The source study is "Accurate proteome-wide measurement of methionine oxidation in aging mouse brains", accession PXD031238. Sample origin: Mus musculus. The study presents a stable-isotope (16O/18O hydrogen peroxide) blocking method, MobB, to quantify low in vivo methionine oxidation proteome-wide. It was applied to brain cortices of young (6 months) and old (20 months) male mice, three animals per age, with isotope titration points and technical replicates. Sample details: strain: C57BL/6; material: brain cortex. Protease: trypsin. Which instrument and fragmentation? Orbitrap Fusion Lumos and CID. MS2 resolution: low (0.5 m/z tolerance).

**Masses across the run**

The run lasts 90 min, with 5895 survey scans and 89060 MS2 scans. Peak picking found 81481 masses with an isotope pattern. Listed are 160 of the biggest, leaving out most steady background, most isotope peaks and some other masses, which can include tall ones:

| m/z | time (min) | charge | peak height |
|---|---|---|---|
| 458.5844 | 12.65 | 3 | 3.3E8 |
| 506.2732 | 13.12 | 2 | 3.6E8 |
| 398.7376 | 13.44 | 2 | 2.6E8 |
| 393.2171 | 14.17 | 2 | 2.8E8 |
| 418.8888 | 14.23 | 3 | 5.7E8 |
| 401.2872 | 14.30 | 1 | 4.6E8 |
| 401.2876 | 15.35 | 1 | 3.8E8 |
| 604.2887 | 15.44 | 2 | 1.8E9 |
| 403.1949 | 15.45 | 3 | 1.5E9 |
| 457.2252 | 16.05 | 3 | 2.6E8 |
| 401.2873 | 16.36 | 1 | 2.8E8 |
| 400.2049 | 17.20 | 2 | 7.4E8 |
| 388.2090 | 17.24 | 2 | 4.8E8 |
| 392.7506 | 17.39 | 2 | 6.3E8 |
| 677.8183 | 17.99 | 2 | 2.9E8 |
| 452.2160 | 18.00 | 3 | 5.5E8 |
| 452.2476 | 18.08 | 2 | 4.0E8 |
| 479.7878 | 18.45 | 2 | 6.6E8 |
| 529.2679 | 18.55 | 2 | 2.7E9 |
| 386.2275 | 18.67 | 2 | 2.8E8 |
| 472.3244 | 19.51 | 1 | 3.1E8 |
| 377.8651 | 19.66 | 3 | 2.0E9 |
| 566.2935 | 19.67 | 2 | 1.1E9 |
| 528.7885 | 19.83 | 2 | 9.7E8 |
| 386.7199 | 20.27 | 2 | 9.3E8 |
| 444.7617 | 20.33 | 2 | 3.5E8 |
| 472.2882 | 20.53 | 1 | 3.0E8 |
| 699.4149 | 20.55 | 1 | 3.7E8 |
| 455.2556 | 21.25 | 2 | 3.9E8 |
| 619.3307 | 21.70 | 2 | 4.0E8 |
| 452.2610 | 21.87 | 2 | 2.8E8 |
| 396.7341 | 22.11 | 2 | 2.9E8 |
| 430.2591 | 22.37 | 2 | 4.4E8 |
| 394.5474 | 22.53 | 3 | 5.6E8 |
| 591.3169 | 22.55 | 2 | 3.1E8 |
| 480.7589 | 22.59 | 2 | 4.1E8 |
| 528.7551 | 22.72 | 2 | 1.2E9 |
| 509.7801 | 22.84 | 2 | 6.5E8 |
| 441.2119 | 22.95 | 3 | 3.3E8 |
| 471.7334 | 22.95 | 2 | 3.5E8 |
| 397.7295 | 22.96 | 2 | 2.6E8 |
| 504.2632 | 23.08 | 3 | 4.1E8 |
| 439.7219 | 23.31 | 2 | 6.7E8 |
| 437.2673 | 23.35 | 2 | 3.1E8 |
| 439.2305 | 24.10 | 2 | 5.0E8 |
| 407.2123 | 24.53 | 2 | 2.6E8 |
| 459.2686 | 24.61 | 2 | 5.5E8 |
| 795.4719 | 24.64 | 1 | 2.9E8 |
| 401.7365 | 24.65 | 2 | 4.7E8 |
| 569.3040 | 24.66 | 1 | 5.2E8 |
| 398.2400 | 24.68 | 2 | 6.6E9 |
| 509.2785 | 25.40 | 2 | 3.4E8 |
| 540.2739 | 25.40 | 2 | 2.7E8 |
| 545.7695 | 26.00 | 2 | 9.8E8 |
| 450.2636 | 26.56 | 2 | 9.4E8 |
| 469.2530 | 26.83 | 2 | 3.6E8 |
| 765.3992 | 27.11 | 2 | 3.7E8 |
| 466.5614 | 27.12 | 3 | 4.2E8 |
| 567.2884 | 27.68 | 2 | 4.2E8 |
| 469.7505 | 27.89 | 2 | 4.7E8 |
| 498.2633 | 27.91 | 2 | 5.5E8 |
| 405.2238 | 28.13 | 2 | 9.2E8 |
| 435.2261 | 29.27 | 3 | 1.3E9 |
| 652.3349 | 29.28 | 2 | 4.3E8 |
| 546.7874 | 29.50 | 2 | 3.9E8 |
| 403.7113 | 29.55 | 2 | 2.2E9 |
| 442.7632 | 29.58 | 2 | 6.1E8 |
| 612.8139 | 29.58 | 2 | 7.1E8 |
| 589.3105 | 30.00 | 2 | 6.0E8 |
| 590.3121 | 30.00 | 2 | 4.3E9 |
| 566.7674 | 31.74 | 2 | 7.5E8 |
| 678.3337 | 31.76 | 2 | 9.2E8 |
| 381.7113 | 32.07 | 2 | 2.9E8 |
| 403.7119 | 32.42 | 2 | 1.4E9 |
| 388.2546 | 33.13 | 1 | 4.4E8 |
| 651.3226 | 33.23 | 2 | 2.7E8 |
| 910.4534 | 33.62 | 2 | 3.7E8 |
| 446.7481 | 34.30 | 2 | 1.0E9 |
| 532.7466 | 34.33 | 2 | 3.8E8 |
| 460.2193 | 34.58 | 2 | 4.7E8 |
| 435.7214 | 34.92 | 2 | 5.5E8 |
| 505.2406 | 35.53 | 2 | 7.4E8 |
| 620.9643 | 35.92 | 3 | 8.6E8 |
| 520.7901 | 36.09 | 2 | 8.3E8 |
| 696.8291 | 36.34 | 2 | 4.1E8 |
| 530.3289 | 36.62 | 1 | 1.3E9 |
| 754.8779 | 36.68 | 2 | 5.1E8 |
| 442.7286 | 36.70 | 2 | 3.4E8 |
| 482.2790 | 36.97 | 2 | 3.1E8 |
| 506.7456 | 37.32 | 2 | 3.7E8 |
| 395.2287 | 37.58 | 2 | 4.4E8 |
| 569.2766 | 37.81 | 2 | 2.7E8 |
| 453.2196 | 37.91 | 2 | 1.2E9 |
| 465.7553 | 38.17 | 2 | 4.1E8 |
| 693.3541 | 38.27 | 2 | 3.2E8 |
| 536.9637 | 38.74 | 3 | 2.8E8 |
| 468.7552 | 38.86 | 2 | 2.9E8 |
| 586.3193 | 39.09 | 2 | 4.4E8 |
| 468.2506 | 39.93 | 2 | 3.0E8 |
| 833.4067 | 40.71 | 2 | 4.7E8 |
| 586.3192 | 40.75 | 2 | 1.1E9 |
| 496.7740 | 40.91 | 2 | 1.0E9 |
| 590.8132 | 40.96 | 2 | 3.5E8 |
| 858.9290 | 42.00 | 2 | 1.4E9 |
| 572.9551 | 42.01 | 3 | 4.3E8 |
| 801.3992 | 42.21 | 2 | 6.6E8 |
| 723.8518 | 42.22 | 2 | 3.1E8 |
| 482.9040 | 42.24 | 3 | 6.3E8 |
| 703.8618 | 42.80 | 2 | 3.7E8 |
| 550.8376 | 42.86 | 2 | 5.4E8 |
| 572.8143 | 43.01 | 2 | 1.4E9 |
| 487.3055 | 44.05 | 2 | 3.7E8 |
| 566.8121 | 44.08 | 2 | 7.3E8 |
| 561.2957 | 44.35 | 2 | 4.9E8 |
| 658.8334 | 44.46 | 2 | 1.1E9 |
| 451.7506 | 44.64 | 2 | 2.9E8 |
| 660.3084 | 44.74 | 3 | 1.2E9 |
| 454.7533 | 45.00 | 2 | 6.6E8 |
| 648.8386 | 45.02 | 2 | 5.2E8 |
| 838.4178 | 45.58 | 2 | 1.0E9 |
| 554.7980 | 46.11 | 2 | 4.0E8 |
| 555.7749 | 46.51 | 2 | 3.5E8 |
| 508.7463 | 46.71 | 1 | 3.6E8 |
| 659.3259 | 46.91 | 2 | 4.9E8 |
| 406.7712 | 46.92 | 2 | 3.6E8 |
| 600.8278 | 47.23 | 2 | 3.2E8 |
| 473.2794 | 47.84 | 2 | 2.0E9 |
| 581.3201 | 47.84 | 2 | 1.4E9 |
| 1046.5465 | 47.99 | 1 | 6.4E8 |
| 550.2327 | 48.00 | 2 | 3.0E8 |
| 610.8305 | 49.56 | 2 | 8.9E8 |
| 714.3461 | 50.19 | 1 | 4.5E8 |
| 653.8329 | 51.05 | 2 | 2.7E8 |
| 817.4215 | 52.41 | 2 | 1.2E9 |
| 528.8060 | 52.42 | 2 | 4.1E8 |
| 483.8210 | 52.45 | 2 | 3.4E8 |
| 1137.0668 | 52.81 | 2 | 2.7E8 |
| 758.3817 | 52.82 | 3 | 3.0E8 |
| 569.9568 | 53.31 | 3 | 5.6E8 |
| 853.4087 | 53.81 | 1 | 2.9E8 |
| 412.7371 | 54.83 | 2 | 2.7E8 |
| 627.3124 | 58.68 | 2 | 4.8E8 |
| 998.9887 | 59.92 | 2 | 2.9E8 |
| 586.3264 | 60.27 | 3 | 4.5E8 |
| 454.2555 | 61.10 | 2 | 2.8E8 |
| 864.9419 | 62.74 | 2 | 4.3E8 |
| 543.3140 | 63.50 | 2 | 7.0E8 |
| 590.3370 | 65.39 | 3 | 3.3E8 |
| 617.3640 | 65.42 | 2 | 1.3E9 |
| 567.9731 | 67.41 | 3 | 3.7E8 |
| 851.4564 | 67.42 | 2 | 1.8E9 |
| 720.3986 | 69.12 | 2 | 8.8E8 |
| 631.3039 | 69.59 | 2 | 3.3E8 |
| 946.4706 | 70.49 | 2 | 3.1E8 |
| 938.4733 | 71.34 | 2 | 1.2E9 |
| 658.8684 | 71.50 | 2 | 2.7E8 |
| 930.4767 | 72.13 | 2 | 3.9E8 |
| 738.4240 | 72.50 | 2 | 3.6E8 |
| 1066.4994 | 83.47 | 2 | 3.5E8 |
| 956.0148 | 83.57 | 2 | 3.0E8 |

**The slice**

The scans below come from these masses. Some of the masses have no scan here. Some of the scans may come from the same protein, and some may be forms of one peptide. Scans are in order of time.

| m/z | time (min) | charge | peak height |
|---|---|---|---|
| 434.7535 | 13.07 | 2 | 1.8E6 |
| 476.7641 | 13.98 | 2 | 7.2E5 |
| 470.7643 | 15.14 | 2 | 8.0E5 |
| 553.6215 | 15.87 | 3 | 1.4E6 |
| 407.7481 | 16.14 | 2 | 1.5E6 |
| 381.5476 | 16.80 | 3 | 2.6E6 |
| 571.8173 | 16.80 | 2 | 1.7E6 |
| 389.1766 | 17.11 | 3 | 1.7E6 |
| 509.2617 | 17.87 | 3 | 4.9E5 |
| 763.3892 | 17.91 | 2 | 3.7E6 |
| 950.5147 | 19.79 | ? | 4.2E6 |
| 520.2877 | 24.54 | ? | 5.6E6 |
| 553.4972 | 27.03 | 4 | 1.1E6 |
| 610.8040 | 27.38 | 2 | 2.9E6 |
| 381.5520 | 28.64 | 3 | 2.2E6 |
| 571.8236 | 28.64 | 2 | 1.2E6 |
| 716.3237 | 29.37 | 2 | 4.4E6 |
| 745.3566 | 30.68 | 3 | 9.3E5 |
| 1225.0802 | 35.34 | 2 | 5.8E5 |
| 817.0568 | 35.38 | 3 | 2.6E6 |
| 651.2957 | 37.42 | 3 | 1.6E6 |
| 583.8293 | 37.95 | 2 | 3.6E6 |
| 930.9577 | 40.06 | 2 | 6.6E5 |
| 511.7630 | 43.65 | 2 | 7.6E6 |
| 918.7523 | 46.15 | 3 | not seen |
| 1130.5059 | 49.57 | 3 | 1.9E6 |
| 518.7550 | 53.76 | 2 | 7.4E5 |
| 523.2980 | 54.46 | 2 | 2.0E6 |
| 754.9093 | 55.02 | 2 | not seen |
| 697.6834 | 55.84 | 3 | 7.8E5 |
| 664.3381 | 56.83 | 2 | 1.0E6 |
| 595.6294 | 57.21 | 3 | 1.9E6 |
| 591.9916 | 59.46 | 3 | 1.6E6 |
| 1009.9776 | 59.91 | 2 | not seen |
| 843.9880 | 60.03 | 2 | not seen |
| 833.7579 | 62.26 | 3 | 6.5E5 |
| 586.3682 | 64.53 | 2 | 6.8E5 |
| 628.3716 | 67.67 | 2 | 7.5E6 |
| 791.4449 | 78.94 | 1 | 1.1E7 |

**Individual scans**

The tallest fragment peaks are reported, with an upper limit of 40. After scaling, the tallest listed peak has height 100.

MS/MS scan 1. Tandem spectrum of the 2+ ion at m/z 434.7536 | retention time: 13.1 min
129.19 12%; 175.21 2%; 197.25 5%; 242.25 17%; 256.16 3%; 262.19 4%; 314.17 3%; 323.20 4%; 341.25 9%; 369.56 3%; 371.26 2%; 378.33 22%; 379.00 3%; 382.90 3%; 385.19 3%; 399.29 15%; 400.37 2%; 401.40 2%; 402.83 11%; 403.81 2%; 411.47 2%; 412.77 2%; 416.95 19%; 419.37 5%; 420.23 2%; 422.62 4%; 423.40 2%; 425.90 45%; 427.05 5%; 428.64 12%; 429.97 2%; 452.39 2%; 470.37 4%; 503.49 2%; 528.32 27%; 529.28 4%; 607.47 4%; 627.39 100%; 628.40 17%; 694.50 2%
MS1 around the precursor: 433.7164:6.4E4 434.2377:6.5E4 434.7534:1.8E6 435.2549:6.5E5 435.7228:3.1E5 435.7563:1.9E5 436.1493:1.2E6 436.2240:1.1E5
Peak labels: 627.39 -> y5, 425.90 -> precursor-H2O^2, 528.32 -> y4, 378.33 -> y6^2, 242.25 -> b2, 628.40 -> y5+i, 399.29 -> y3, 341.25 -> b3, 529.28 -> y4+i, 607.47 -> b5, 470.37 -> b4, 262.19 -> y2, 314.17 -> y5^2, 452.39 -> b4-H2O, 400.37 -> y3+i, 175.21 -> y1, 694.50 -> b6
Top candidate: LKVEHSR
Assignment confidence: 99%
Other candidates: -
Protein: Ryanodine receptor 2 (Ryr2, E9Q401)

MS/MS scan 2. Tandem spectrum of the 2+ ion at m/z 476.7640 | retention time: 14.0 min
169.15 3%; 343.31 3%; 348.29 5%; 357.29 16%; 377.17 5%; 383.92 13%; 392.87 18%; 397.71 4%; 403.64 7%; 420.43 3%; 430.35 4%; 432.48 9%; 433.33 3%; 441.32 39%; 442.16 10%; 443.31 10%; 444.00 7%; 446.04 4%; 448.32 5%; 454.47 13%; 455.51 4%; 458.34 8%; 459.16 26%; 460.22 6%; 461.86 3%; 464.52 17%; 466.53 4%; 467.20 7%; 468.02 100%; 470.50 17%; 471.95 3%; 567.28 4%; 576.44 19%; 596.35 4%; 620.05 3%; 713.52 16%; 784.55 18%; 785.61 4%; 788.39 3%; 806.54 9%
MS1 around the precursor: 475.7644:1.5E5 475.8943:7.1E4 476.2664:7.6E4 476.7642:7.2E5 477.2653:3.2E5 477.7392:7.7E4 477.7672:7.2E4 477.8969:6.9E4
Peak labels: 468.02 -> precursor-H2O^2, 441.32 -> y8^2, 576.44 -> y5, 784.55 -> y7, 392.87 -> y7^2, 357.29 -> y6^2, 713.52 -> y6, 383.92 -> y7-H2O^2, 806.54 -> b8, 432.48 -> y8-H2O^2, 458.34 -> y4-NH3, 377.17 -> b4, 785.61 -> y7+i, 169.15 -> b2
Top candidate: APAHTSQLK
Assignment confidence: 99%
Other candidates: -
Protein: Proline rich 36 (Prr36, E9PV26)

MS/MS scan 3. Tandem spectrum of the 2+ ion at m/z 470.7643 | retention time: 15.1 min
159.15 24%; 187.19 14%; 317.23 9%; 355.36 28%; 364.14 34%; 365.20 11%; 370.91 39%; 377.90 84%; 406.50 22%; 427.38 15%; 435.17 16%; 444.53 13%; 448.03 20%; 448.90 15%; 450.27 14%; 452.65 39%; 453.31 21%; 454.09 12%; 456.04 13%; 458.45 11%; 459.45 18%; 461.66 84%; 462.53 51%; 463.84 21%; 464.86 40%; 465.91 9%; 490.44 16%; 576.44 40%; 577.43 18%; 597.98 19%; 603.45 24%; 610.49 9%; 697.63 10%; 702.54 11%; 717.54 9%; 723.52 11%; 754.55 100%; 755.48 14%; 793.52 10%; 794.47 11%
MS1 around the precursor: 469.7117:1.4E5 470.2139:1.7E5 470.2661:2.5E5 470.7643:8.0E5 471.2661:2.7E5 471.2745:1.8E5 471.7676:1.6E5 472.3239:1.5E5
Peak labels: 754.55 -> y8, 461.66 -> precursor-H2O^2, 377.90 -> y8^2, 159.15 -> a2, 427.38 -> y9^2, 187.19 -> b2, 755.48 -> y8+i, 723.52 -> b8, 794.47 -> b9, 697.63 -> y7, 317.23 -> y3, 610.49 -> y6
Top candidate: SVGSGHVVAK
Assignment confidence: 99%
Other candidates: -
Protein: Protocadherin alpha-10 (Pcdha10, Q91Y20)

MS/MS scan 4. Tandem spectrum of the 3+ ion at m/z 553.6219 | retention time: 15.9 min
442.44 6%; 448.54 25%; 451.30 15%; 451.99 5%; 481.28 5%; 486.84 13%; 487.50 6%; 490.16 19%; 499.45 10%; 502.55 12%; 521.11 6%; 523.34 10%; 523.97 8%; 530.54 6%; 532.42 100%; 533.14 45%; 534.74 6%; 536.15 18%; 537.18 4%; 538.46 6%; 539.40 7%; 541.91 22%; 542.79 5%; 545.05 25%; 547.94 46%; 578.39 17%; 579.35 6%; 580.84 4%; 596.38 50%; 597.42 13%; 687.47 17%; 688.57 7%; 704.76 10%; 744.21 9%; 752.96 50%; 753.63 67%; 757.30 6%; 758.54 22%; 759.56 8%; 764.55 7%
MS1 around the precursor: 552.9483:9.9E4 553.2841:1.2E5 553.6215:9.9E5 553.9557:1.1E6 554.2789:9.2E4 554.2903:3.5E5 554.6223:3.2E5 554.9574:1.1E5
Peak labels: 532.42 -> y11^2, 752.96 -> y15^2, 596.38 -> b6, 547.94 -> precursor-H2O^3, 448.54 -> y9^2, 758.54 -> y8, 578.39 -> b6-H2O, 687.47 -> y7, 451.30 -> b9^2, 597.42 -> b6+i, 486.84 -> b10^2, 499.45 -> y5, 704.76 -> y14^2, 759.56 -> y8+i, 764.55 -> b8, 688.57 -> y7+i, 530.54 -> b11^2
Top candidate: GPPTKDPAHASTPPGTK
Assignment confidence: 99%
Other candidates: -
Protein: non-specific serine/threonine protein kinase (Wnk2, E9QM73)

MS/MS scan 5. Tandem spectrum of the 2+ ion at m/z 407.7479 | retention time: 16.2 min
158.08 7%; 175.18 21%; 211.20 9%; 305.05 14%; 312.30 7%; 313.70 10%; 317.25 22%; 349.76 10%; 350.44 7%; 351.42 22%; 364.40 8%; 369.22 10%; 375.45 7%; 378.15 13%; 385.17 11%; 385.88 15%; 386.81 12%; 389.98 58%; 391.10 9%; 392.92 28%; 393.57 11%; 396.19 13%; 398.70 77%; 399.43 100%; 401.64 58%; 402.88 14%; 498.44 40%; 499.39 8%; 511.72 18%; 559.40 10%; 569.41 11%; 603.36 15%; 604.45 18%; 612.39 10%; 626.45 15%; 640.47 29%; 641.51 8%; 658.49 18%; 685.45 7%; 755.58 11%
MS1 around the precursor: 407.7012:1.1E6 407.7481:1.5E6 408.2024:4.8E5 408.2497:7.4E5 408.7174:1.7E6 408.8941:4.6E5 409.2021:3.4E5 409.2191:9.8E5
Peak labels: 398.70 -> precursor-H2O^2, 498.44 -> b4, 640.47 -> b6, 351.42 -> b3-H2O, 317.25 -> y3, 175.18 -> y1, 658.49 -> y6, 569.41 -> b5, 559.40 -> y5, 369.22 -> b3, 641.51 -> b6+i, 499.39 -> b4+i, 158.08 -> y1-NH3
Top candidate: RVLEAAR
Assignment confidence: 99%
Other candidates: -
Protein: Metabotropic glutamate receptor 4 (Grm4, Q68EF4)

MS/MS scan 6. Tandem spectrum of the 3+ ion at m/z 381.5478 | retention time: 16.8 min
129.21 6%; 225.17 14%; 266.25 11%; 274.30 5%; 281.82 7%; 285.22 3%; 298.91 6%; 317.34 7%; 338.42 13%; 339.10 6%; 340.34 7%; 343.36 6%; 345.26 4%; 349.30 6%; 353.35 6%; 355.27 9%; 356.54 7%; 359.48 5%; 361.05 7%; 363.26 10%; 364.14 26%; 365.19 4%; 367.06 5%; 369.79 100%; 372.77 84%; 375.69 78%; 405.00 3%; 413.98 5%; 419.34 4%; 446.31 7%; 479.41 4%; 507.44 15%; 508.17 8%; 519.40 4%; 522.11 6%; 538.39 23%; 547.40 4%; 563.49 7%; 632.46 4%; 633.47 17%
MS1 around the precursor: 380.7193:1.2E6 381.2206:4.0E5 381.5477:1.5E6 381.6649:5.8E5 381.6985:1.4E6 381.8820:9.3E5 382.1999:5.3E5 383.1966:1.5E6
Peak labels: 375.69 -> precursor-H2O^3, 364.14 -> b3-H2O, 508.17 -> y9^2, 317.34 -> y3, 446.31 -> y4, 349.30 -> b6^2, 274.30 -> y5^2, 547.40 -> y5, 285.22 -> b2
Top candidate: QRPLTTEAAR
Assignment confidence: 95%
Other candidates: -
Protein: Proline rich 36 (Prr36, E9PV26)

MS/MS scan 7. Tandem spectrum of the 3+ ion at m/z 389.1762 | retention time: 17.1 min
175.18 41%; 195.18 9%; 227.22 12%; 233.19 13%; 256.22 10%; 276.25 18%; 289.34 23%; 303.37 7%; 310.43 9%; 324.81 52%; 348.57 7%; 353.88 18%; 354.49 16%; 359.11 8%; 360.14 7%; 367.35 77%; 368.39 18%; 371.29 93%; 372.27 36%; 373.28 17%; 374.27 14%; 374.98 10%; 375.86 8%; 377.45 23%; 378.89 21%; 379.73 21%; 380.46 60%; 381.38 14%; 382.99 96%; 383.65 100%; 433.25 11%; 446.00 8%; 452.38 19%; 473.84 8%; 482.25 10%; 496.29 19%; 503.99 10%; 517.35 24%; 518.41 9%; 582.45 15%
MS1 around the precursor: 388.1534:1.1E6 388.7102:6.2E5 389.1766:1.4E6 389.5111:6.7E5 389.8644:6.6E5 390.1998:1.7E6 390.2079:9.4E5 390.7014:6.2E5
Peak labels: 371.29 -> b3, 367.35 -> b6^2, 324.81 -> y5^2, 175.18 -> y1, 496.29 -> b8^2, 433.25 -> y3, 303.37 -> b5^2
Top candidate: EQLM[Oxidation]SQEER
Assignment confidence: 40%
Other candidates: -
Protein: Guanine nucleotide-binding protein-like 1 (Gnl1, P36916), if the peptide is right

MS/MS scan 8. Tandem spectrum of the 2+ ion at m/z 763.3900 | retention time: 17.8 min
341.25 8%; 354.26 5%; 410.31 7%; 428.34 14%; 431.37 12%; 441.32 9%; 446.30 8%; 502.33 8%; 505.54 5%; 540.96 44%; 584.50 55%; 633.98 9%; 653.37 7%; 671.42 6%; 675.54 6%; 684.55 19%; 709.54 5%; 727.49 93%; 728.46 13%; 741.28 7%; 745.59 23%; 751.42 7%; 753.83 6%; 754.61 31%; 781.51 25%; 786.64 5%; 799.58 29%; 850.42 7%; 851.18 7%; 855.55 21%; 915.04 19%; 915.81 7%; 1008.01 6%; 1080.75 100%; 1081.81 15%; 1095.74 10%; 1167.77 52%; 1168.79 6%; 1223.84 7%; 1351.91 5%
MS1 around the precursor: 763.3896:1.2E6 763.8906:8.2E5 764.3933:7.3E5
Peak labels: 1080.75 -> y9, 727.49 -> y6, 584.50 -> y10^2, 1167.77 -> y10, 540.96 -> y9^2, 754.61 -> precursor-H2O^2, 799.58 -> b8, 781.51 -> b8-H2O, 855.55 -> y7, 684.55 -> y12^2, 1081.81 -> y9+i, 428.34 -> b5-H2O, 728.46 -> y6+i, 431.37 -> y3, 1095.74 -> b11, 633.98 -> y11^2, 502.33 -> y4, 341.25 -> b4-H2O, 446.30 -> b5, 1223.84 -> b12, 653.37 -> b7-H2O, 1168.79 -> y10+i, 675.54 -> y12-H2O^2, 671.42 -> b7, 1351.91 -> b13, 709.54 -> y6-H2O
Top candidate: SATVSPQQPQAQQR
Assignment confidence: 99%
Other candidates: -
Protein: Sorbin and SH3 domain-containing protein 1 (Sorbs1, Q62417)

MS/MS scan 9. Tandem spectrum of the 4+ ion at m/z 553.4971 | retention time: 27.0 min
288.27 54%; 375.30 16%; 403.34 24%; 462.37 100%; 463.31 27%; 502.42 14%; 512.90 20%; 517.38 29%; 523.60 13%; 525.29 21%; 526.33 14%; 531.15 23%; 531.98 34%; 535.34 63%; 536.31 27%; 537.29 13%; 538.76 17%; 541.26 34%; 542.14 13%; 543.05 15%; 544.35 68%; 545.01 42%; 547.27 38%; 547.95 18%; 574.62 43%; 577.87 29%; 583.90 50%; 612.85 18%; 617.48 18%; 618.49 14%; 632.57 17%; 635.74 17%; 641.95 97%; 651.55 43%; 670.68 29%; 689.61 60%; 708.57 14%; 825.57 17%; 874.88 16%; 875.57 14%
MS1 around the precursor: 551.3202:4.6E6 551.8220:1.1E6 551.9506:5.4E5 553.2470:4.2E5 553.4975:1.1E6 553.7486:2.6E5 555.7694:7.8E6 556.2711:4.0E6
Peak labels: 462.37 -> y4, 641.95 -> b24^3, 288.27 -> y2, 583.90 -> b22^3, 574.62 -> b13^2, 531.98 -> b20^3 or y13^2, 517.38 -> b11^2, 463.31 -> y4+i, 403.34 -> b7^2, 612.85 -> b23^3, 825.57 -> b21^2, 375.30 -> y3, 874.88 -> b22^2
Top candidate: HYSSSRSGGGGGGGGCGGGGGVSSLR isolated at M+1
Assignment confidence: 35%
Other candidates: -
Protein: Keratin, type I cytoskeletal 10 (KRT10, P13645, Homo sapiens) (or a close relative), a common contaminant, if the peptide is right

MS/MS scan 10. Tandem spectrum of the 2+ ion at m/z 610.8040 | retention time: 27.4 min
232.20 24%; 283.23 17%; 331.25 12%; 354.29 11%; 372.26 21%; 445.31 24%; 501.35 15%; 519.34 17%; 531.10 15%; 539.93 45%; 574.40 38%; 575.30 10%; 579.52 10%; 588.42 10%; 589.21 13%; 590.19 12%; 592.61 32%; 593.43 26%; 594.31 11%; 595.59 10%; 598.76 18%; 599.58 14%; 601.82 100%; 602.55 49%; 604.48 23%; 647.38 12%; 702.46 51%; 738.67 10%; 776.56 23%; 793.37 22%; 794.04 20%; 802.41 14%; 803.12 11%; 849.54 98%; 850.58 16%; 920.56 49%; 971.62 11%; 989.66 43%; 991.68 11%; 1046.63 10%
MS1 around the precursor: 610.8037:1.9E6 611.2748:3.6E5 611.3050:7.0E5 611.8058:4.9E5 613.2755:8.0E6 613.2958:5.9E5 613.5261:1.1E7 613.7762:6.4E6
Peak labels: 601.82 -> precursor-H2O^2, 849.54 -> y7, 702.46 -> y6, 920.56 -> y8, 539.93 -> y10^2, 989.66 -> b10, 574.40 -> y5, 232.20 -> y2, 445.31 -> y4, 776.56 -> b8, 372.26 -> b5, 283.23 -> b4-H2O, 519.34 -> b6, 850.58 -> y7+i, 501.35 -> b6-H2O, 647.38 -> b7, 331.25 -> y3, 354.29 -> b5-H2O, 991.68 -> y9, 971.62 -> b10-H2O, 575.30 -> y5+i, 1046.63 -> b11
Top candidate: AASAAFQENVGR
Assignment confidence: 99%
Other candidates: -
Protein: Tubulin-specific chaperone D (Tbcd, Q8BYA0)

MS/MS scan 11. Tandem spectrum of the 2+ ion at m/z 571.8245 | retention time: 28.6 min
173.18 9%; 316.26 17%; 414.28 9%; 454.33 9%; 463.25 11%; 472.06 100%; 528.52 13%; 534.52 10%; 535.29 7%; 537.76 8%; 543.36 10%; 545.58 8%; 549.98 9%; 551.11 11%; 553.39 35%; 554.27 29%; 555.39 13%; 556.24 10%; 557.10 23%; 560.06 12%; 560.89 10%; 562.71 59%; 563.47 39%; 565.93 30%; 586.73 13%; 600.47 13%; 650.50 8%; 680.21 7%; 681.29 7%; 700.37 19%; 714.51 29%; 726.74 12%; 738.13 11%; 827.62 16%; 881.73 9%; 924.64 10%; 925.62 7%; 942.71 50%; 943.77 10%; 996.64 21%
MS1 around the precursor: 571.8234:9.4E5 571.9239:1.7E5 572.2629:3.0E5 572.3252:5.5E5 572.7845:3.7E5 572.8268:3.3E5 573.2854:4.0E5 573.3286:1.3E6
Peak labels: 472.06 -> y8^2, 562.71 -> precursor-H2O^2, 942.71 -> y8, 714.51 -> y6, 996.64 -> b9, 316.26 -> b3, 827.62 -> y7, 528.52 -> y9^2, 600.47 -> y5, 924.64 -> y8-H2O, 543.36 -> b5, 943.77 -> y8+i, 414.28 -> y7^2, 173.18 -> a2, 881.73 -> b8, 454.33 -> y4-H2O
Top candidate: SIDLNKPIDK
Assignment confidence: 99%
Other candidates: -
Protein: Dystrophia myotonica WD repeat-containing protein (Dmwd, Q08274)

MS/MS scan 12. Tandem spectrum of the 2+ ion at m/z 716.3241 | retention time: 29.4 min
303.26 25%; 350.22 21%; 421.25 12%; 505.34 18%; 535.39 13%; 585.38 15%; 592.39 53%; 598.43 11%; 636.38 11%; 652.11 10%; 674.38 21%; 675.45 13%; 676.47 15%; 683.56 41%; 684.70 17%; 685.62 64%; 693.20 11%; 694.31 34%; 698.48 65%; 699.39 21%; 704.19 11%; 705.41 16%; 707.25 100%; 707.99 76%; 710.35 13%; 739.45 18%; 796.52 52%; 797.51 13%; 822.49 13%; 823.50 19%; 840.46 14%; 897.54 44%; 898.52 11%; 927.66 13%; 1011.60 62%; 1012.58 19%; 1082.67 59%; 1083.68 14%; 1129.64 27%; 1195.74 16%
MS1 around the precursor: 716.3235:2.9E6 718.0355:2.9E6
Peak labels: 707.25 -> precursor-NH3^2, 1011.60 -> y9, 1082.67 -> y10, 592.39 -> y5, 796.52 -> y7, 897.54 -> y8, 303.26 -> y2, 674.38 -> b7-NH3, 1012.58 -> b10, 739.45 -> y6, 505.34 -> y4, 1195.74 -> y11, 1083.68 -> y10+i, 797.51 -> y7+i, 898.52 -> y8+i, 598.43 -> y11^2
Top candidate: M[Oxidation]SLANTGFSSDQR isolated at M+2
Assignment confidence: 99%
Other candidates: -
Protein: Ras-specific guanine nucleotide-releasing factor 1 (Rasgrf1, P27671)

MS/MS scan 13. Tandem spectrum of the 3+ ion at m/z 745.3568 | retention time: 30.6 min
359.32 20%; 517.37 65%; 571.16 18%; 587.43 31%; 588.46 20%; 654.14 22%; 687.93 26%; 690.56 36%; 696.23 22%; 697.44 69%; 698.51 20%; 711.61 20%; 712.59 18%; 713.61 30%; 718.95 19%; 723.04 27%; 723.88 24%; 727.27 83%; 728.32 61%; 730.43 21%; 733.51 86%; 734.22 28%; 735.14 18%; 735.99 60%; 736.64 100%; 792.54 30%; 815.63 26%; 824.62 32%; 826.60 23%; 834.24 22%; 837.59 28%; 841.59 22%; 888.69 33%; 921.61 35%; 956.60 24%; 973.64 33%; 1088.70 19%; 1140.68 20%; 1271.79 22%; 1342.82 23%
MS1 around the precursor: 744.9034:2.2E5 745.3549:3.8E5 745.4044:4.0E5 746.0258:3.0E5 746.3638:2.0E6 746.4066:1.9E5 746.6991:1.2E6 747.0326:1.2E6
Peak labels: 690.56 -> b13-H2O^2, 587.43 -> y5, 713.61 -> b6, 734.22 -> y6, 696.23 -> y13^2 or b6-NH3, 841.59 -> b7
Top candidate: QQTQQVQSPVDSATM[Oxidation]SPVER isolated at M+2
Assignment confidence: 35%
Other candidates: -
Protein: RAS protein activator like 2 (Rasal2, E9PW37), if the peptide is right

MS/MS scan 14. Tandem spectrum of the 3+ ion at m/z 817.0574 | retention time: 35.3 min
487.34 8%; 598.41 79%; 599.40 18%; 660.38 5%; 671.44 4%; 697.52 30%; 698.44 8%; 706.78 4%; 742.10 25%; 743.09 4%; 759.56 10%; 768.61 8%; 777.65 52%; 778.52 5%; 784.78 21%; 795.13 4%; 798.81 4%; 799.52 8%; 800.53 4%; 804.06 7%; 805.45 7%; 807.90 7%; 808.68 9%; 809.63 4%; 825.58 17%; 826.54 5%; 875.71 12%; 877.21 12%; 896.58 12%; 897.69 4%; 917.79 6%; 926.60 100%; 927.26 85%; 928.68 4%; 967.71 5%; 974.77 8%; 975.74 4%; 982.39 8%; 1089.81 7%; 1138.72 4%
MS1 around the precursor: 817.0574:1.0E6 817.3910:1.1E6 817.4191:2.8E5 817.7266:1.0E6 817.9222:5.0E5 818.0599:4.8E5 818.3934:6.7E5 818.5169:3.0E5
Peak labels: 926.60 -> b20^2, 598.41 -> y6, 777.65 -> b17^2, 697.52 -> y7, 742.10 -> b16^2, 599.40 -> y6+i, 825.58 -> y8, 896.58 -> y9, 877.21 -> b19^2, 768.61 -> b17-H2O^2 or b8, 698.44 -> y7+i, 487.34 -> b5, 804.06 -> b18-H2O^2, 1089.81 -> b24^2, 967.71 -> y10, 826.54 -> y8+i, 671.44 -> b7, 897.69 -> y9+i
Top candidate: AGTQEPSPDPTTASAAAAQVPDGGPR
Assignment confidence: 90%
Other candidates: -
Protein: non-specific serine/threonine protein kinase (Wnk2, E9QM73)

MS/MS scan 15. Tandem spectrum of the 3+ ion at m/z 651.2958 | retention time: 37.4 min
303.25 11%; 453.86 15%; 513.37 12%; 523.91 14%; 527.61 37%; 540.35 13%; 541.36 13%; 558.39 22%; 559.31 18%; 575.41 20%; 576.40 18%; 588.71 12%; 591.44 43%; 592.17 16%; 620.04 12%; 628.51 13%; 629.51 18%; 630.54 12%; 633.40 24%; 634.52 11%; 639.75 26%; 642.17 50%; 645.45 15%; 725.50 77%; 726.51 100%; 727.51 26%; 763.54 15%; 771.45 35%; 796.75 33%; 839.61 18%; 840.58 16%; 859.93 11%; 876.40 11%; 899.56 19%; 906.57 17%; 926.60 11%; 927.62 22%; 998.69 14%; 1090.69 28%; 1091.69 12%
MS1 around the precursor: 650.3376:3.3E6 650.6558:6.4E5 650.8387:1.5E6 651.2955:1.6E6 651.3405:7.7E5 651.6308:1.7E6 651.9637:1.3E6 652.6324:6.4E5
Peak labels: no assignments
Top candidate: none found

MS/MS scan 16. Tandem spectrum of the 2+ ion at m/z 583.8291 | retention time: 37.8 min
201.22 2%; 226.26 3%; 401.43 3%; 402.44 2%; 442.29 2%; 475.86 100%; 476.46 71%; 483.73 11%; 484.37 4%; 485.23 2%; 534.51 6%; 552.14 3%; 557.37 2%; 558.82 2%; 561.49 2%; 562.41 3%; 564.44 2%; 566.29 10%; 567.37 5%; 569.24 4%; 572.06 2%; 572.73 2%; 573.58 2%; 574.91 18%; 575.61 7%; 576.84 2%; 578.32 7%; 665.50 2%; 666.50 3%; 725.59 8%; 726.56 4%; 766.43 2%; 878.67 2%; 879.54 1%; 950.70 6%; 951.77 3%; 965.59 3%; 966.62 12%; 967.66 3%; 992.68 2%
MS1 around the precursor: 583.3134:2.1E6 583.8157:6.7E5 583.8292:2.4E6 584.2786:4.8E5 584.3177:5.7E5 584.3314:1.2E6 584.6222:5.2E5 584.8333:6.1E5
Peak labels: 475.86 -> y9^2, 574.91 -> precursor-H2O^2, 725.59 -> y7, 950.70 -> y9, 726.56 -> y7+i, 951.77 -> y9+i, 442.29 -> b4, 992.68 -> b10, 878.67 -> b8
Top candidate: SEPQPIIIGGR
Assignment confidence: 85%
Other candidates: -
Protein: Roundabout homolog 2 (Robo2, Q7TPD3)

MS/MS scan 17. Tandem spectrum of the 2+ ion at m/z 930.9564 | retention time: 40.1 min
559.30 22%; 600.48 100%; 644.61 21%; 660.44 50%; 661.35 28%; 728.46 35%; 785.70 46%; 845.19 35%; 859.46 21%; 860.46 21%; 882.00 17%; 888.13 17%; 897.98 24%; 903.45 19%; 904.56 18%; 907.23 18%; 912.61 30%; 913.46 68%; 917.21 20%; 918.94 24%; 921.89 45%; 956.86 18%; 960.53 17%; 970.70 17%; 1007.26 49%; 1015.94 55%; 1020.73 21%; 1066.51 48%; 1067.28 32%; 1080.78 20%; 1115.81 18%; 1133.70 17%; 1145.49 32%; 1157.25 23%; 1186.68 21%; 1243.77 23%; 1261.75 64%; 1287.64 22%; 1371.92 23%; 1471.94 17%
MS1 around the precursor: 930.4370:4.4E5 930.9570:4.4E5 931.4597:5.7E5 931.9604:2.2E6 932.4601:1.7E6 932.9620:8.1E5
Peak labels: 600.48 -> y5, 1261.75 -> b12, 921.89 -> precursor-H2O^2, 728.46 -> y6, 1371.92 -> y12, 1243.77 -> b12-H2O, 1186.68 -> y10, 1020.73 -> b10, 970.70 -> y8, 1471.94 -> b14, 1133.70 -> b11
Top candidate: TGAM[Oxidation]LGQSEELQPLSQR
Assignment confidence: 90%
Other candidates: -
Protein: MKIAA1065 protein (Epn2, Q69ZS5)

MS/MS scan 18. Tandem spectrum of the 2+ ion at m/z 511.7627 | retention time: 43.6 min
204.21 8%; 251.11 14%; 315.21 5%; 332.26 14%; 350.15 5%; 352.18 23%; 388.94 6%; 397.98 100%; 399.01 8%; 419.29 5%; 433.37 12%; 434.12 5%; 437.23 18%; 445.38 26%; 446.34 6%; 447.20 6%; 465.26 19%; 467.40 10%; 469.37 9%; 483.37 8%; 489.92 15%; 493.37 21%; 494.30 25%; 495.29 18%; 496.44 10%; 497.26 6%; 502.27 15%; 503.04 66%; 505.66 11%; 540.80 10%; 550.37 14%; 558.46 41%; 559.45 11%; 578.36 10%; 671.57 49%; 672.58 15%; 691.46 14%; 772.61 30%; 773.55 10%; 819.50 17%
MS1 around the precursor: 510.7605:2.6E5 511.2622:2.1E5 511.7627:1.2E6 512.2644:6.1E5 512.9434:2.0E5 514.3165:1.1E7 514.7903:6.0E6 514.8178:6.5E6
Peak labels: 503.04 -> precursor-H2O^2, 558.46 -> y5, 445.38 -> y4, 465.26 -> b4, 332.26 -> b3-H2O, 559.45 -> y5+i, 578.36 -> b5, 446.34 -> y4+i, 350.15 -> b3
Top candidate: M[Oxidation]TTDINALK
Assignment confidence: 90%
Other candidates: -
Protein: TBC1 domain family member 30 (Tbc1d30, Q69ZT9)

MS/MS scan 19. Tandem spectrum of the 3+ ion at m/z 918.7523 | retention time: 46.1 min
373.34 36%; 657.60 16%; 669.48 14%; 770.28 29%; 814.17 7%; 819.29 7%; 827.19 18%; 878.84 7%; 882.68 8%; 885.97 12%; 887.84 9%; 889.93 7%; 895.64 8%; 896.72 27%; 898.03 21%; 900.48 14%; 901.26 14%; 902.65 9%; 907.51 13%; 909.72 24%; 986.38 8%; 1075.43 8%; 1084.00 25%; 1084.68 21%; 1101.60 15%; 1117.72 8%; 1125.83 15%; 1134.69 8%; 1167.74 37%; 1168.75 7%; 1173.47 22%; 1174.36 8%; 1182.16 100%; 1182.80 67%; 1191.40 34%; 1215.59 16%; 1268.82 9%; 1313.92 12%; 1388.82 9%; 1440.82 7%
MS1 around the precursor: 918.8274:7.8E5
Peak labels: 373.34 -> y3, 770.28 -> y14^2, 827.19 -> y15^2, 657.60 -> y12^2, 900.48 -> y16^2, 1313.92 -> y12, 1268.82 -> y23^2, 1117.72 -> y10, 986.38 -> y18^2
Top candidate: QSSM[Oxidation]DSEGNFNPQPVDTSNITIPEK isolated at M+3
Assignment confidence: 75%
Other candidates: QSSM[Oxidation]DSEGN[Deamidated]FNPQPVDTSNITIPEK isolated at M+2 (confidence 10%)
The extra dalton could be deamidation or an isotope peak.
Protein: Ryanodine receptor 2 (Ryr2, E9Q401)

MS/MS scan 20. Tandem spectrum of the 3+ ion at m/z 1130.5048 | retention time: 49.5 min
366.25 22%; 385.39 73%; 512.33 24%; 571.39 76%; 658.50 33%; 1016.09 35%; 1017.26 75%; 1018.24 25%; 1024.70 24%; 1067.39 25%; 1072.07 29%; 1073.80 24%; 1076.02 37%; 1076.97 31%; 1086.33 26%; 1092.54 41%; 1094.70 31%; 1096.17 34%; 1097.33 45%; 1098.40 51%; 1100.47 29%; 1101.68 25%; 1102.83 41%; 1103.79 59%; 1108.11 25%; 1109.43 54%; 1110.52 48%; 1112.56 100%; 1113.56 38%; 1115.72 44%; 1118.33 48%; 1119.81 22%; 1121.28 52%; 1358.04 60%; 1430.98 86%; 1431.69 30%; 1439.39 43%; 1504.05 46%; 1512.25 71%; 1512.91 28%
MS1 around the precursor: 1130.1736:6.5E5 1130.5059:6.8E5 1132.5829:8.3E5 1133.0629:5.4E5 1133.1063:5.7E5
Peak labels: no assignments
Top candidate: no confident match

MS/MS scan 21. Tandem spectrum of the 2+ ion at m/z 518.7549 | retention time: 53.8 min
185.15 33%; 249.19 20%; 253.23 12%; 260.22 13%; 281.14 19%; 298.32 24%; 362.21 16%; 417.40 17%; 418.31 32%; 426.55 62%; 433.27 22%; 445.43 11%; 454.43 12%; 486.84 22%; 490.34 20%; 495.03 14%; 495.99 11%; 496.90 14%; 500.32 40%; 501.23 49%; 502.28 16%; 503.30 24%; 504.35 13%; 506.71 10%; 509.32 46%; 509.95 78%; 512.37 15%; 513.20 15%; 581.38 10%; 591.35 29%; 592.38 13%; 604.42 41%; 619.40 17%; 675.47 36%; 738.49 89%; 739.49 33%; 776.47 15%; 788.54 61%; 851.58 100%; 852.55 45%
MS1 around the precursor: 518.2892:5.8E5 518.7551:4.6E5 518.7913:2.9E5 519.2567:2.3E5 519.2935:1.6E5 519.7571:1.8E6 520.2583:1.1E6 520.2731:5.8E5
Peak labels: 509.95 -> precursor-H2O^2, 788.54 -> y6, 604.42 -> y4, 675.47 -> y5, 418.31 -> y3, 591.35 -> a5, 433.27 -> b4, 249.19 -> b2, 619.40 -> b5, 362.21 -> b3
Top candidate: TM[Oxidation]LAWGWR
Assignment confidence: 99%
Other candidates: -
Protein: Ryanodine receptor 2 (Ryr2, E9Q401)

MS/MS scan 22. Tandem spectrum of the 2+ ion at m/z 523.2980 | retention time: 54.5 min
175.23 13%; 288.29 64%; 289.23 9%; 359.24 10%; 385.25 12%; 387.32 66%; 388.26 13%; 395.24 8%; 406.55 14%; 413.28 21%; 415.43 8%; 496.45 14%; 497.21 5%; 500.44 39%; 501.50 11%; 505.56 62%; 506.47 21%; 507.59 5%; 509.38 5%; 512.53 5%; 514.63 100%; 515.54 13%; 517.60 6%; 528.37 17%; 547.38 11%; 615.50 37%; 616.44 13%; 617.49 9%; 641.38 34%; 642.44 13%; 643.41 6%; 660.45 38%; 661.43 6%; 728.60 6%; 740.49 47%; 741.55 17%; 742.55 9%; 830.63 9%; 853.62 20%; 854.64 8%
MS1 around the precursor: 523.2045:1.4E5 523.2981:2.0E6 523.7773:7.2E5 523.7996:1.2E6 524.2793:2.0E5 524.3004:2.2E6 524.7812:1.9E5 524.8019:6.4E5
Peak labels: 514.63 -> precursor-H2O^2, 387.32 -> y3, 288.29 -> y2, 740.49 -> b7-H2O, 500.44 -> y4, 615.50 -> y5, 641.38 -> b6-H2O, 413.28 -> b4-H2O, 853.62 -> b8-H2O, 528.37 -> b5-H2O, 741.55 -> b7-H2O+i, 388.26 -> y3+i, 642.44 -> b6-H2O+i, 175.23 -> y1, 616.44 -> y5+i, 501.50 -> y4+i, 854.64 -> b8-H2O+i, 415.43 -> y7^2, 728.60 -> y6
Top candidate: ESTLDLVLR
Assignment confidence: 99%
Other candidates: -
Protein: a variant or close relative of Ubiquitin-ribosomal protein eS31 fusion protein (Rps27a, P62983)

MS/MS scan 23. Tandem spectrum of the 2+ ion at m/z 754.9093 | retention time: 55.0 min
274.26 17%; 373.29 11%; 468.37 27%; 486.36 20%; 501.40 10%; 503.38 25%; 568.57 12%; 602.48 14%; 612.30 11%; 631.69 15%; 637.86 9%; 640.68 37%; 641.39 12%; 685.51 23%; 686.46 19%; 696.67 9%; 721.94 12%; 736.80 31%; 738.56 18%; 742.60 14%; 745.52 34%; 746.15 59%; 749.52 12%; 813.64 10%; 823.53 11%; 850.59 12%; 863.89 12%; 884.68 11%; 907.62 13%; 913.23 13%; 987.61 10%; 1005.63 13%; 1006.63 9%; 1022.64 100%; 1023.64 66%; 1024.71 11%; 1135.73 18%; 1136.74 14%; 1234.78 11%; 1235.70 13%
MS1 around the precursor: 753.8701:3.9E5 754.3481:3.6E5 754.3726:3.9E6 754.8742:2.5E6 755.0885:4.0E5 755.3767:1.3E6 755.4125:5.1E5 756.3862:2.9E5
Peak labels: 274.26 -> y2, 742.60 -> y7, 884.68 -> y9, 501.40 -> y5, 813.64 -> y8
Top candidate: YALM[Oxidation]GAAAQLGGIVR isolated at M+2
Assignment confidence: 40%
Other candidates: -
Protein: H(+)/Cl(-) exchange transporter 7 (Clcn7, O70496), if the peptide is right

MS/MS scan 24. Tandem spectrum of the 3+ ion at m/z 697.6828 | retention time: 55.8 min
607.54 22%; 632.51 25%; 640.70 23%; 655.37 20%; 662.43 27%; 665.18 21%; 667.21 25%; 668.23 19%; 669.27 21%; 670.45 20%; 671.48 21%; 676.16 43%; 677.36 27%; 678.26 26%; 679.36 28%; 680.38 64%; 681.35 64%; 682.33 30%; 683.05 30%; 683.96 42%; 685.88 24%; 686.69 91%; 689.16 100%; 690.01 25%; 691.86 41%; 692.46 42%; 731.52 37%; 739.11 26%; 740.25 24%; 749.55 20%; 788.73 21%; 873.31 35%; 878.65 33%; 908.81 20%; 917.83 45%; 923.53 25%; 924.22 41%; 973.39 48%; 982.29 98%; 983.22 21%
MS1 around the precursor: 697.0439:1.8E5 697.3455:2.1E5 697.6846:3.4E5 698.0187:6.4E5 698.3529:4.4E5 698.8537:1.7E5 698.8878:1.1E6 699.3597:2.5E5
Peak labels: 689.16 -> y12^2, 982.29 -> y17^2, 917.83 -> y16^2, 691.86 -> precursor-H2O^3, 731.52 -> y7, 873.31 -> b15^2, 878.65 -> y8, 739.11 -> y13^2, 607.54 -> b10^2, 788.73 -> y14^2
Top candidate: KEEEVVTFNHFLEAAAEK
Assignment confidence: 99%
Other candidates: -
Protein: Protein ZNF365 (Znf365, Q8BG89)

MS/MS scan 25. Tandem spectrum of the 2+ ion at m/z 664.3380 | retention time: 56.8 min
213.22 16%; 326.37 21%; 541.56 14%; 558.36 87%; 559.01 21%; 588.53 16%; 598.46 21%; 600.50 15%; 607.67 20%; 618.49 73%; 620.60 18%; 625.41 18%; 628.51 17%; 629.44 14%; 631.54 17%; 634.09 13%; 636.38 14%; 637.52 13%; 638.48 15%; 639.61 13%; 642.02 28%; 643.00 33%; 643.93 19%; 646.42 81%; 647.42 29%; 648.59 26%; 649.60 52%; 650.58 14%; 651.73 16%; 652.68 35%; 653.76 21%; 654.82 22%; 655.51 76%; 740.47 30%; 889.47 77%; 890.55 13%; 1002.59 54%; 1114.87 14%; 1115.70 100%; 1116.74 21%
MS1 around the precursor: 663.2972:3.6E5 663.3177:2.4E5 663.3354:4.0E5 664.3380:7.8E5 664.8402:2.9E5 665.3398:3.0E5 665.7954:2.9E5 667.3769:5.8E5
Peak labels: 740.47 -> y6, 326.37 -> b3, 625.41 -> y5, 213.22 -> b2
Top candidate: IVLLM[Oxidation]DFDSEK isolated at M+2
Assignment confidence: 40%
Other candidates: -
Protein: Vacuolar protein sorting-associated protein 41 homolog (Vps41, Q5KU39), if the peptide is right

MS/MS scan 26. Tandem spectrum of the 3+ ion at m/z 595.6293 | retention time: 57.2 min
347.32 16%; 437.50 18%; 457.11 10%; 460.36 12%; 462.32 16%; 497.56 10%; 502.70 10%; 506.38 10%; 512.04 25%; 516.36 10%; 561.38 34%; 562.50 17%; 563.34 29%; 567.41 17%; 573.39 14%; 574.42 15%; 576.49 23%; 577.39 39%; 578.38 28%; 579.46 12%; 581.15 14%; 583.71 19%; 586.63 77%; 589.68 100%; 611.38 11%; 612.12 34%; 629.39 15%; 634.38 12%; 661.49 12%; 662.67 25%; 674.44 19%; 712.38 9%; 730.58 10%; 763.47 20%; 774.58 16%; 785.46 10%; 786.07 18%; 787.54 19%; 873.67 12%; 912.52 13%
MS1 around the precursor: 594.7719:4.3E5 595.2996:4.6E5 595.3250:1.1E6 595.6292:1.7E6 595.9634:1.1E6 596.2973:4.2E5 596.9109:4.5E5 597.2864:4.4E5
Peak labels: 563.34 -> y5, 763.47 -> y7, 437.50 -> b7^2, 347.32 -> y3, 462.32 -> y4, 774.58 -> b6, 873.67 -> b7, 634.38 -> y6, 661.49 -> b5 or b11^2
Top candidate: RDYLLLVM[Oxidation]EATDDGR isolated at M+2
Assignment confidence: 99%
Other candidates: -
Protein: Adipocyte plasma membrane-associated protein (Apmap, Q9D7N9)

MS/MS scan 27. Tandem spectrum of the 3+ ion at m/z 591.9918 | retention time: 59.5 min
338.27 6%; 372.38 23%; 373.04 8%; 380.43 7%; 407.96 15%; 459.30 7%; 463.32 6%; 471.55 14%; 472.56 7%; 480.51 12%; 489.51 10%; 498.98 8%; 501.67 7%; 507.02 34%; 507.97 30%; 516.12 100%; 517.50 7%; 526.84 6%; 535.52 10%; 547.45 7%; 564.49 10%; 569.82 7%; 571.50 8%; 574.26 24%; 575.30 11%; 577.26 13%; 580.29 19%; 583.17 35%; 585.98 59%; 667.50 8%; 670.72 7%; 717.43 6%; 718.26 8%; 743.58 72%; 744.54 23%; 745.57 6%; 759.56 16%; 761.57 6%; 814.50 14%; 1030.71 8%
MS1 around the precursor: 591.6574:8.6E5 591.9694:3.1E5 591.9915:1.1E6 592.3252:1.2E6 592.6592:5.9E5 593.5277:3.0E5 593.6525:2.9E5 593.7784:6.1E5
Peak labels: 585.98 -> precursor-H2O^3, 564.49 -> b9^2, 498.98 -> b8-H2O^2 or y9-NH3^2, 373.04 -> b3, 459.30 -> b7^2
Top candidate: EGWLQFRPLVTDKGK
Assignment confidence: 40%
Other candidates: -
Protein: Rho GTPase-activating protein 21 (Arhgap21, Q6DFV3), if the peptide is right

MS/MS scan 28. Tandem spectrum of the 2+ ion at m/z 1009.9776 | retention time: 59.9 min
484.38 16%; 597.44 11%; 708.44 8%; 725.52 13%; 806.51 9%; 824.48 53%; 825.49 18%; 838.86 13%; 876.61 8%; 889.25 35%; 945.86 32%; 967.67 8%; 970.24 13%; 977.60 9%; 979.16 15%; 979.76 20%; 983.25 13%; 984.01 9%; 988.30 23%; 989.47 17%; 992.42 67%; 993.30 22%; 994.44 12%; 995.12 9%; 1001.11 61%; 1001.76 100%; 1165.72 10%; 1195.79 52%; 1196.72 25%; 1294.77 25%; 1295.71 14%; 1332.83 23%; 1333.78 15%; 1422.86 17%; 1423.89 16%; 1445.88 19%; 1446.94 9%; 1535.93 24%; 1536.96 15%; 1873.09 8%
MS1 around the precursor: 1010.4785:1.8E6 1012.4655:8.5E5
Peak labels: no assignments
Top candidate: unassigned

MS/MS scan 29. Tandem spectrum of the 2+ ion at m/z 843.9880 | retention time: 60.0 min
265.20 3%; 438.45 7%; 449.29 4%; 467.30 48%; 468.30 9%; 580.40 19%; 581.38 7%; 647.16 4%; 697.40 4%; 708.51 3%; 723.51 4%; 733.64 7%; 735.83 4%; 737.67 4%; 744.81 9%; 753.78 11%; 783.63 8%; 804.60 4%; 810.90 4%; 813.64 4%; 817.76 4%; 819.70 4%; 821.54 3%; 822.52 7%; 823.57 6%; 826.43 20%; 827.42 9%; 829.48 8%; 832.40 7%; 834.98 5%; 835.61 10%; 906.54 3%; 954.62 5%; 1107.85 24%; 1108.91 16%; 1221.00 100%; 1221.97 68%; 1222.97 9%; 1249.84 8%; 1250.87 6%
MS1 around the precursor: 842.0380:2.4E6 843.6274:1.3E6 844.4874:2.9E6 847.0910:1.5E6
Peak labels: 1221.00 -> b12, 1221.97 -> b12+i, 467.30 -> y4, 1107.85 -> b11, 580.40 -> y5, 1108.91 -> b11+i, 753.78 -> b15^2, 468.30 -> y4+i, 744.81 -> b15-H2O^2, 1249.84 -> y12, 438.45 -> b4, 581.38 -> y5+i, 733.64 -> b7, 1250.87 -> y12+i, 954.62 -> y9, 449.29 -> y4-H2O, 265.20 -> y2-H2O
Top candidate: KPVIPVVSSTVLPSTY
Assignment confidence: 80%
Other candidates: -
Protein: Phosphoinositide 3-kinase regulatory subunit 4 (Pik3r4, Q8VD65), if the peptide is right

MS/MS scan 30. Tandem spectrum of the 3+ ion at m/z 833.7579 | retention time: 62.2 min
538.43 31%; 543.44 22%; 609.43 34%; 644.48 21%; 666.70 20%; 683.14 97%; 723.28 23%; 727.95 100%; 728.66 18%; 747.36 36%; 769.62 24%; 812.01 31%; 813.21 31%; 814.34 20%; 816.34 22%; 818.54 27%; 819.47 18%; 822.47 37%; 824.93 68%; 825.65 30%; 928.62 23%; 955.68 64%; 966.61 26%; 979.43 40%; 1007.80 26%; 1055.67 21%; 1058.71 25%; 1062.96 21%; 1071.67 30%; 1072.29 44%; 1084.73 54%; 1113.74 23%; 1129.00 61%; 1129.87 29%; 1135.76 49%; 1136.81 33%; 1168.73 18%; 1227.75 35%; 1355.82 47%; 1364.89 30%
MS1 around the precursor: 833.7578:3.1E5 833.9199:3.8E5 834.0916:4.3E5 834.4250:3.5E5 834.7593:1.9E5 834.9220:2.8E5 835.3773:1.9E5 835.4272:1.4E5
Peak labels: 1135.76 -> b10, 1136.81 -> b10+i, 723.28 -> b6, 928.62 -> y17-H2O^2, 543.44 -> y5, 644.48 -> y6, 666.70 -> b12^2
Top candidate: LFPHEVANVQPVLDM[Oxidation]FTGQNPK isolated at M+2
Assignment confidence: 65%
Other candidates: -
Protein: Tubulin-specific chaperone D (Tbcd, Q8BYA0), if the peptide is right

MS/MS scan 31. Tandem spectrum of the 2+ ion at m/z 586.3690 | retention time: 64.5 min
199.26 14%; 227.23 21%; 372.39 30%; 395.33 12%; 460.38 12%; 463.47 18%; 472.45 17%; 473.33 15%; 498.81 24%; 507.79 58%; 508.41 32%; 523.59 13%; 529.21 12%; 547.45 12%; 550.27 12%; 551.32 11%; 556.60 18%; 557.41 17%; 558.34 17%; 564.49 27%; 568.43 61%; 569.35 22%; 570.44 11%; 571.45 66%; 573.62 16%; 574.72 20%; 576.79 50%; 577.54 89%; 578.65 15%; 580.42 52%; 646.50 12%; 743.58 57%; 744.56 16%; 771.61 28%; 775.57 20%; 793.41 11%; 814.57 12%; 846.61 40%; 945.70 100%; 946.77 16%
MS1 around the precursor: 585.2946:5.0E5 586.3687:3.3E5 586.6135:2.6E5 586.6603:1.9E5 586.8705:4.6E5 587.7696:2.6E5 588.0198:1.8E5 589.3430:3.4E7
Peak labels: 945.70 -> y9, 577.54 -> precursor-H2O^2, 846.61 -> y8, 227.23 -> b2, 775.57 -> y7, 946.77 -> y9+i, 573.62 -> y5, 199.26 -> a2, 460.38 -> y4
Top candidate: ILVADSLSLLK
Assignment confidence: 98%
Other candidates: -
Protein: Vacuolar protein sorting-associated protein 41 homolog (Vps41, Q5KU39)

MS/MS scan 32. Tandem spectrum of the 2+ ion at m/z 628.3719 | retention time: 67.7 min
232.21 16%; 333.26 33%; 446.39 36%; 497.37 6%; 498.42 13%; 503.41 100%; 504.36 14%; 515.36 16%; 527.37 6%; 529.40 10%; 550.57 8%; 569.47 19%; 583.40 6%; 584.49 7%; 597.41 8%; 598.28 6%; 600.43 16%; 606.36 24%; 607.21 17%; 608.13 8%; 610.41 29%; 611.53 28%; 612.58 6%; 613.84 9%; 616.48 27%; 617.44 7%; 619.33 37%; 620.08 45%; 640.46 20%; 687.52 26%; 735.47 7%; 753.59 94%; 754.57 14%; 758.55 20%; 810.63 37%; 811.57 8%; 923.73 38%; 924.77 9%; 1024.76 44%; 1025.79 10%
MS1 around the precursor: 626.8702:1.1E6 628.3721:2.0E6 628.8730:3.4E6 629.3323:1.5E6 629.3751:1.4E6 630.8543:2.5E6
Peak labels: 503.41 -> y5, 753.59 -> b8, 1024.76 -> b11, 923.73 -> b10, 810.63 -> b9, 619.33 -> precursor-H2O^2, 446.39 -> y4, 333.26 -> y3, 616.48 -> y6, 687.52 -> y7, 640.46 -> b7, 758.55 -> y8, 569.47 -> b6, 232.21 -> y2, 754.57 -> b8+i, 504.36 -> y5+i, 498.42 -> b5, 1025.79 -> b11+i, 924.77 -> b10+i, 811.57 -> b9+i, 550.57 -> y11^2, 735.47 -> b8-H2O, 617.44 -> y6+i
Top candidate: GVIDLAALGITGR
Assignment confidence: 99%
Other candidates: -
Protein: Phosphoinositide 3-kinase regulatory subunit 4 (Pik3r4, Q8VD65)

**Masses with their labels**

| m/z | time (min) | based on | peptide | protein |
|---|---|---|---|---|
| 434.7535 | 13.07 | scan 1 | LKVEHSR | Ryr2 |
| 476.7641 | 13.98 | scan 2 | APAHTSQLK | Prr36 |
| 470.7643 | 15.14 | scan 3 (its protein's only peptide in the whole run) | SVGSGHVVAK | Pcdha10 (rests on one peptide) |
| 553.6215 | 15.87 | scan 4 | GPPTKDPAHASTPPGTK | Wnk2 |
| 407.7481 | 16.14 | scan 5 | RVLEAAR | Grm4 |
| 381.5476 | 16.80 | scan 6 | QRPLTTEAAR | Prr36 |
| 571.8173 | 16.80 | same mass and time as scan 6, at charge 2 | QRPLTTEAAR | Prr36 |
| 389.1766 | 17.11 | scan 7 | EQLM[Oxidation]SQEER (only a guess) | Gnl1, if the peptide is right |
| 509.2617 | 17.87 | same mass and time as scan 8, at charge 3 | SATVSPQQPQAQQR | Sorbs1 |
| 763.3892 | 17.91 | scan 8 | SATVSPQQPQAQQR | Sorbs1 |
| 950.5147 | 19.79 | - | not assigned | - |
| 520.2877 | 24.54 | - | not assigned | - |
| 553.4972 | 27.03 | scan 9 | HYSSSRSGGGGGGGGCGGGGGVSSLR isolated at M+1 (only a guess) | KRT10 of Homo sapiens (or a close relative), a contaminant, if the peptide is right |
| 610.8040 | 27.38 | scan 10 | AASAAFQENVGR | Tbcd |
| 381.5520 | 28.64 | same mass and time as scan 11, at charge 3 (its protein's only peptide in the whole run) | SIDLNKPIDK | Dmwd (rests on one peptide) |
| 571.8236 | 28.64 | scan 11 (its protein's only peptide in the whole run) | SIDLNKPIDK | Dmwd (rests on one peptide) |
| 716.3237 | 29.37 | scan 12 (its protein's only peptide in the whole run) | M[Oxidation]SLANTGFSSDQR isolated at M+2 | Rasgrf1 (rests on one peptide) |
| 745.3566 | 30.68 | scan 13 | QQTQQVQSPVDSATM[Oxidation]SPVER isolated at M+2 (only a guess) | Rasal2, if the peptide is right |
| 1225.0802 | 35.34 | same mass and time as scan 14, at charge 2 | AGTQEPSPDPTTASAAAAQVPDGGPR | Wnk2 |
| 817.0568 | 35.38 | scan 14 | AGTQEPSPDPTTASAAAAQVPDGGPR | Wnk2 |
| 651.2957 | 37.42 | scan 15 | not assigned | - |
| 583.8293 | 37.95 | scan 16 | SEPQPIIIGGR | Robo2 |
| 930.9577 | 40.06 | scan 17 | TGAM[Oxidation]LGQSEELQPLSQR | Epn2 |
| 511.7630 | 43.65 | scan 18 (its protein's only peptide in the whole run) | M[Oxidation]TTDINALK | Tbc1d30 (rests on one peptide) |
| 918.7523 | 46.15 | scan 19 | QSSM[Oxidation]DSEGNFNPQPVDTSNITIPEK isolated at M+3 (uncertain) | Ryr2 |
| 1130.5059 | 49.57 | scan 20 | not assigned | - |
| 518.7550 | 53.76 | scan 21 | TM[Oxidation]LAWGWR | Ryr2 |
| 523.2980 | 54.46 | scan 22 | ESTLDLVLR | a variant or close relative of Rps27a |
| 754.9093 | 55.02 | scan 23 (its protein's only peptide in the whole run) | YALM[Oxidation]GAAAQLGGIVR isolated at M+2 (only a guess) | Clcn7, if the peptide is right (rests on one peptide) |
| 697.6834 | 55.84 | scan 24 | KEEEVVTFNHFLEAAAEK | Znf365 |
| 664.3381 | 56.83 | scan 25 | IVLLM[Oxidation]DFDSEK isolated at M+2 (only a guess) | Vps41, if the peptide is right |
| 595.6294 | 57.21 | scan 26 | RDYLLLVM[Oxidation]EATDDGR isolated at M+2 | Apmap |
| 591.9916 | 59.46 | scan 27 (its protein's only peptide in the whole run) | EGWLQFRPLVTDKGK (only a guess) | Arhgap21, if the peptide is right (rests on one peptide) |
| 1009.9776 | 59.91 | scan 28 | not assigned | - |
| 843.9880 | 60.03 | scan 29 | KPVIPVVSSTVLPSTY (uncertain) | Pik3r4, if the peptide is right |
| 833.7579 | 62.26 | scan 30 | LFPHEVANVQPVLDM[Oxidation]FTGQNPK isolated at M+2 (uncertain) | Tbcd, if the peptide is right |
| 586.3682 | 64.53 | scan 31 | ILVADSLSLLK | Vps41 |
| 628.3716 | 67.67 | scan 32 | GVIDLAALGITGR | Pik3r4 |
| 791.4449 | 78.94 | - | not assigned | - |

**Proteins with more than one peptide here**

- Scans 1, 19 and 21: 3 peptides of Ryanodine receptor 2 (Ryr2, E9Q401). These scans cover residues 832-838, 2691-2715 and 2780-2787 of its 4966 residues.
- Scans 2 and 6: 2 peptides of Proline rich 36 (Prr36, E9PV26). These scans cover residues 234-243 and 302-310 of its 1098 residues.
- Scans 4 and 14: 2 peptides of non-specific serine/threonine protein kinase (Wnk2, E9QM73). These scans cover residues 119-144 and 1928-1944 of its 2213 residues.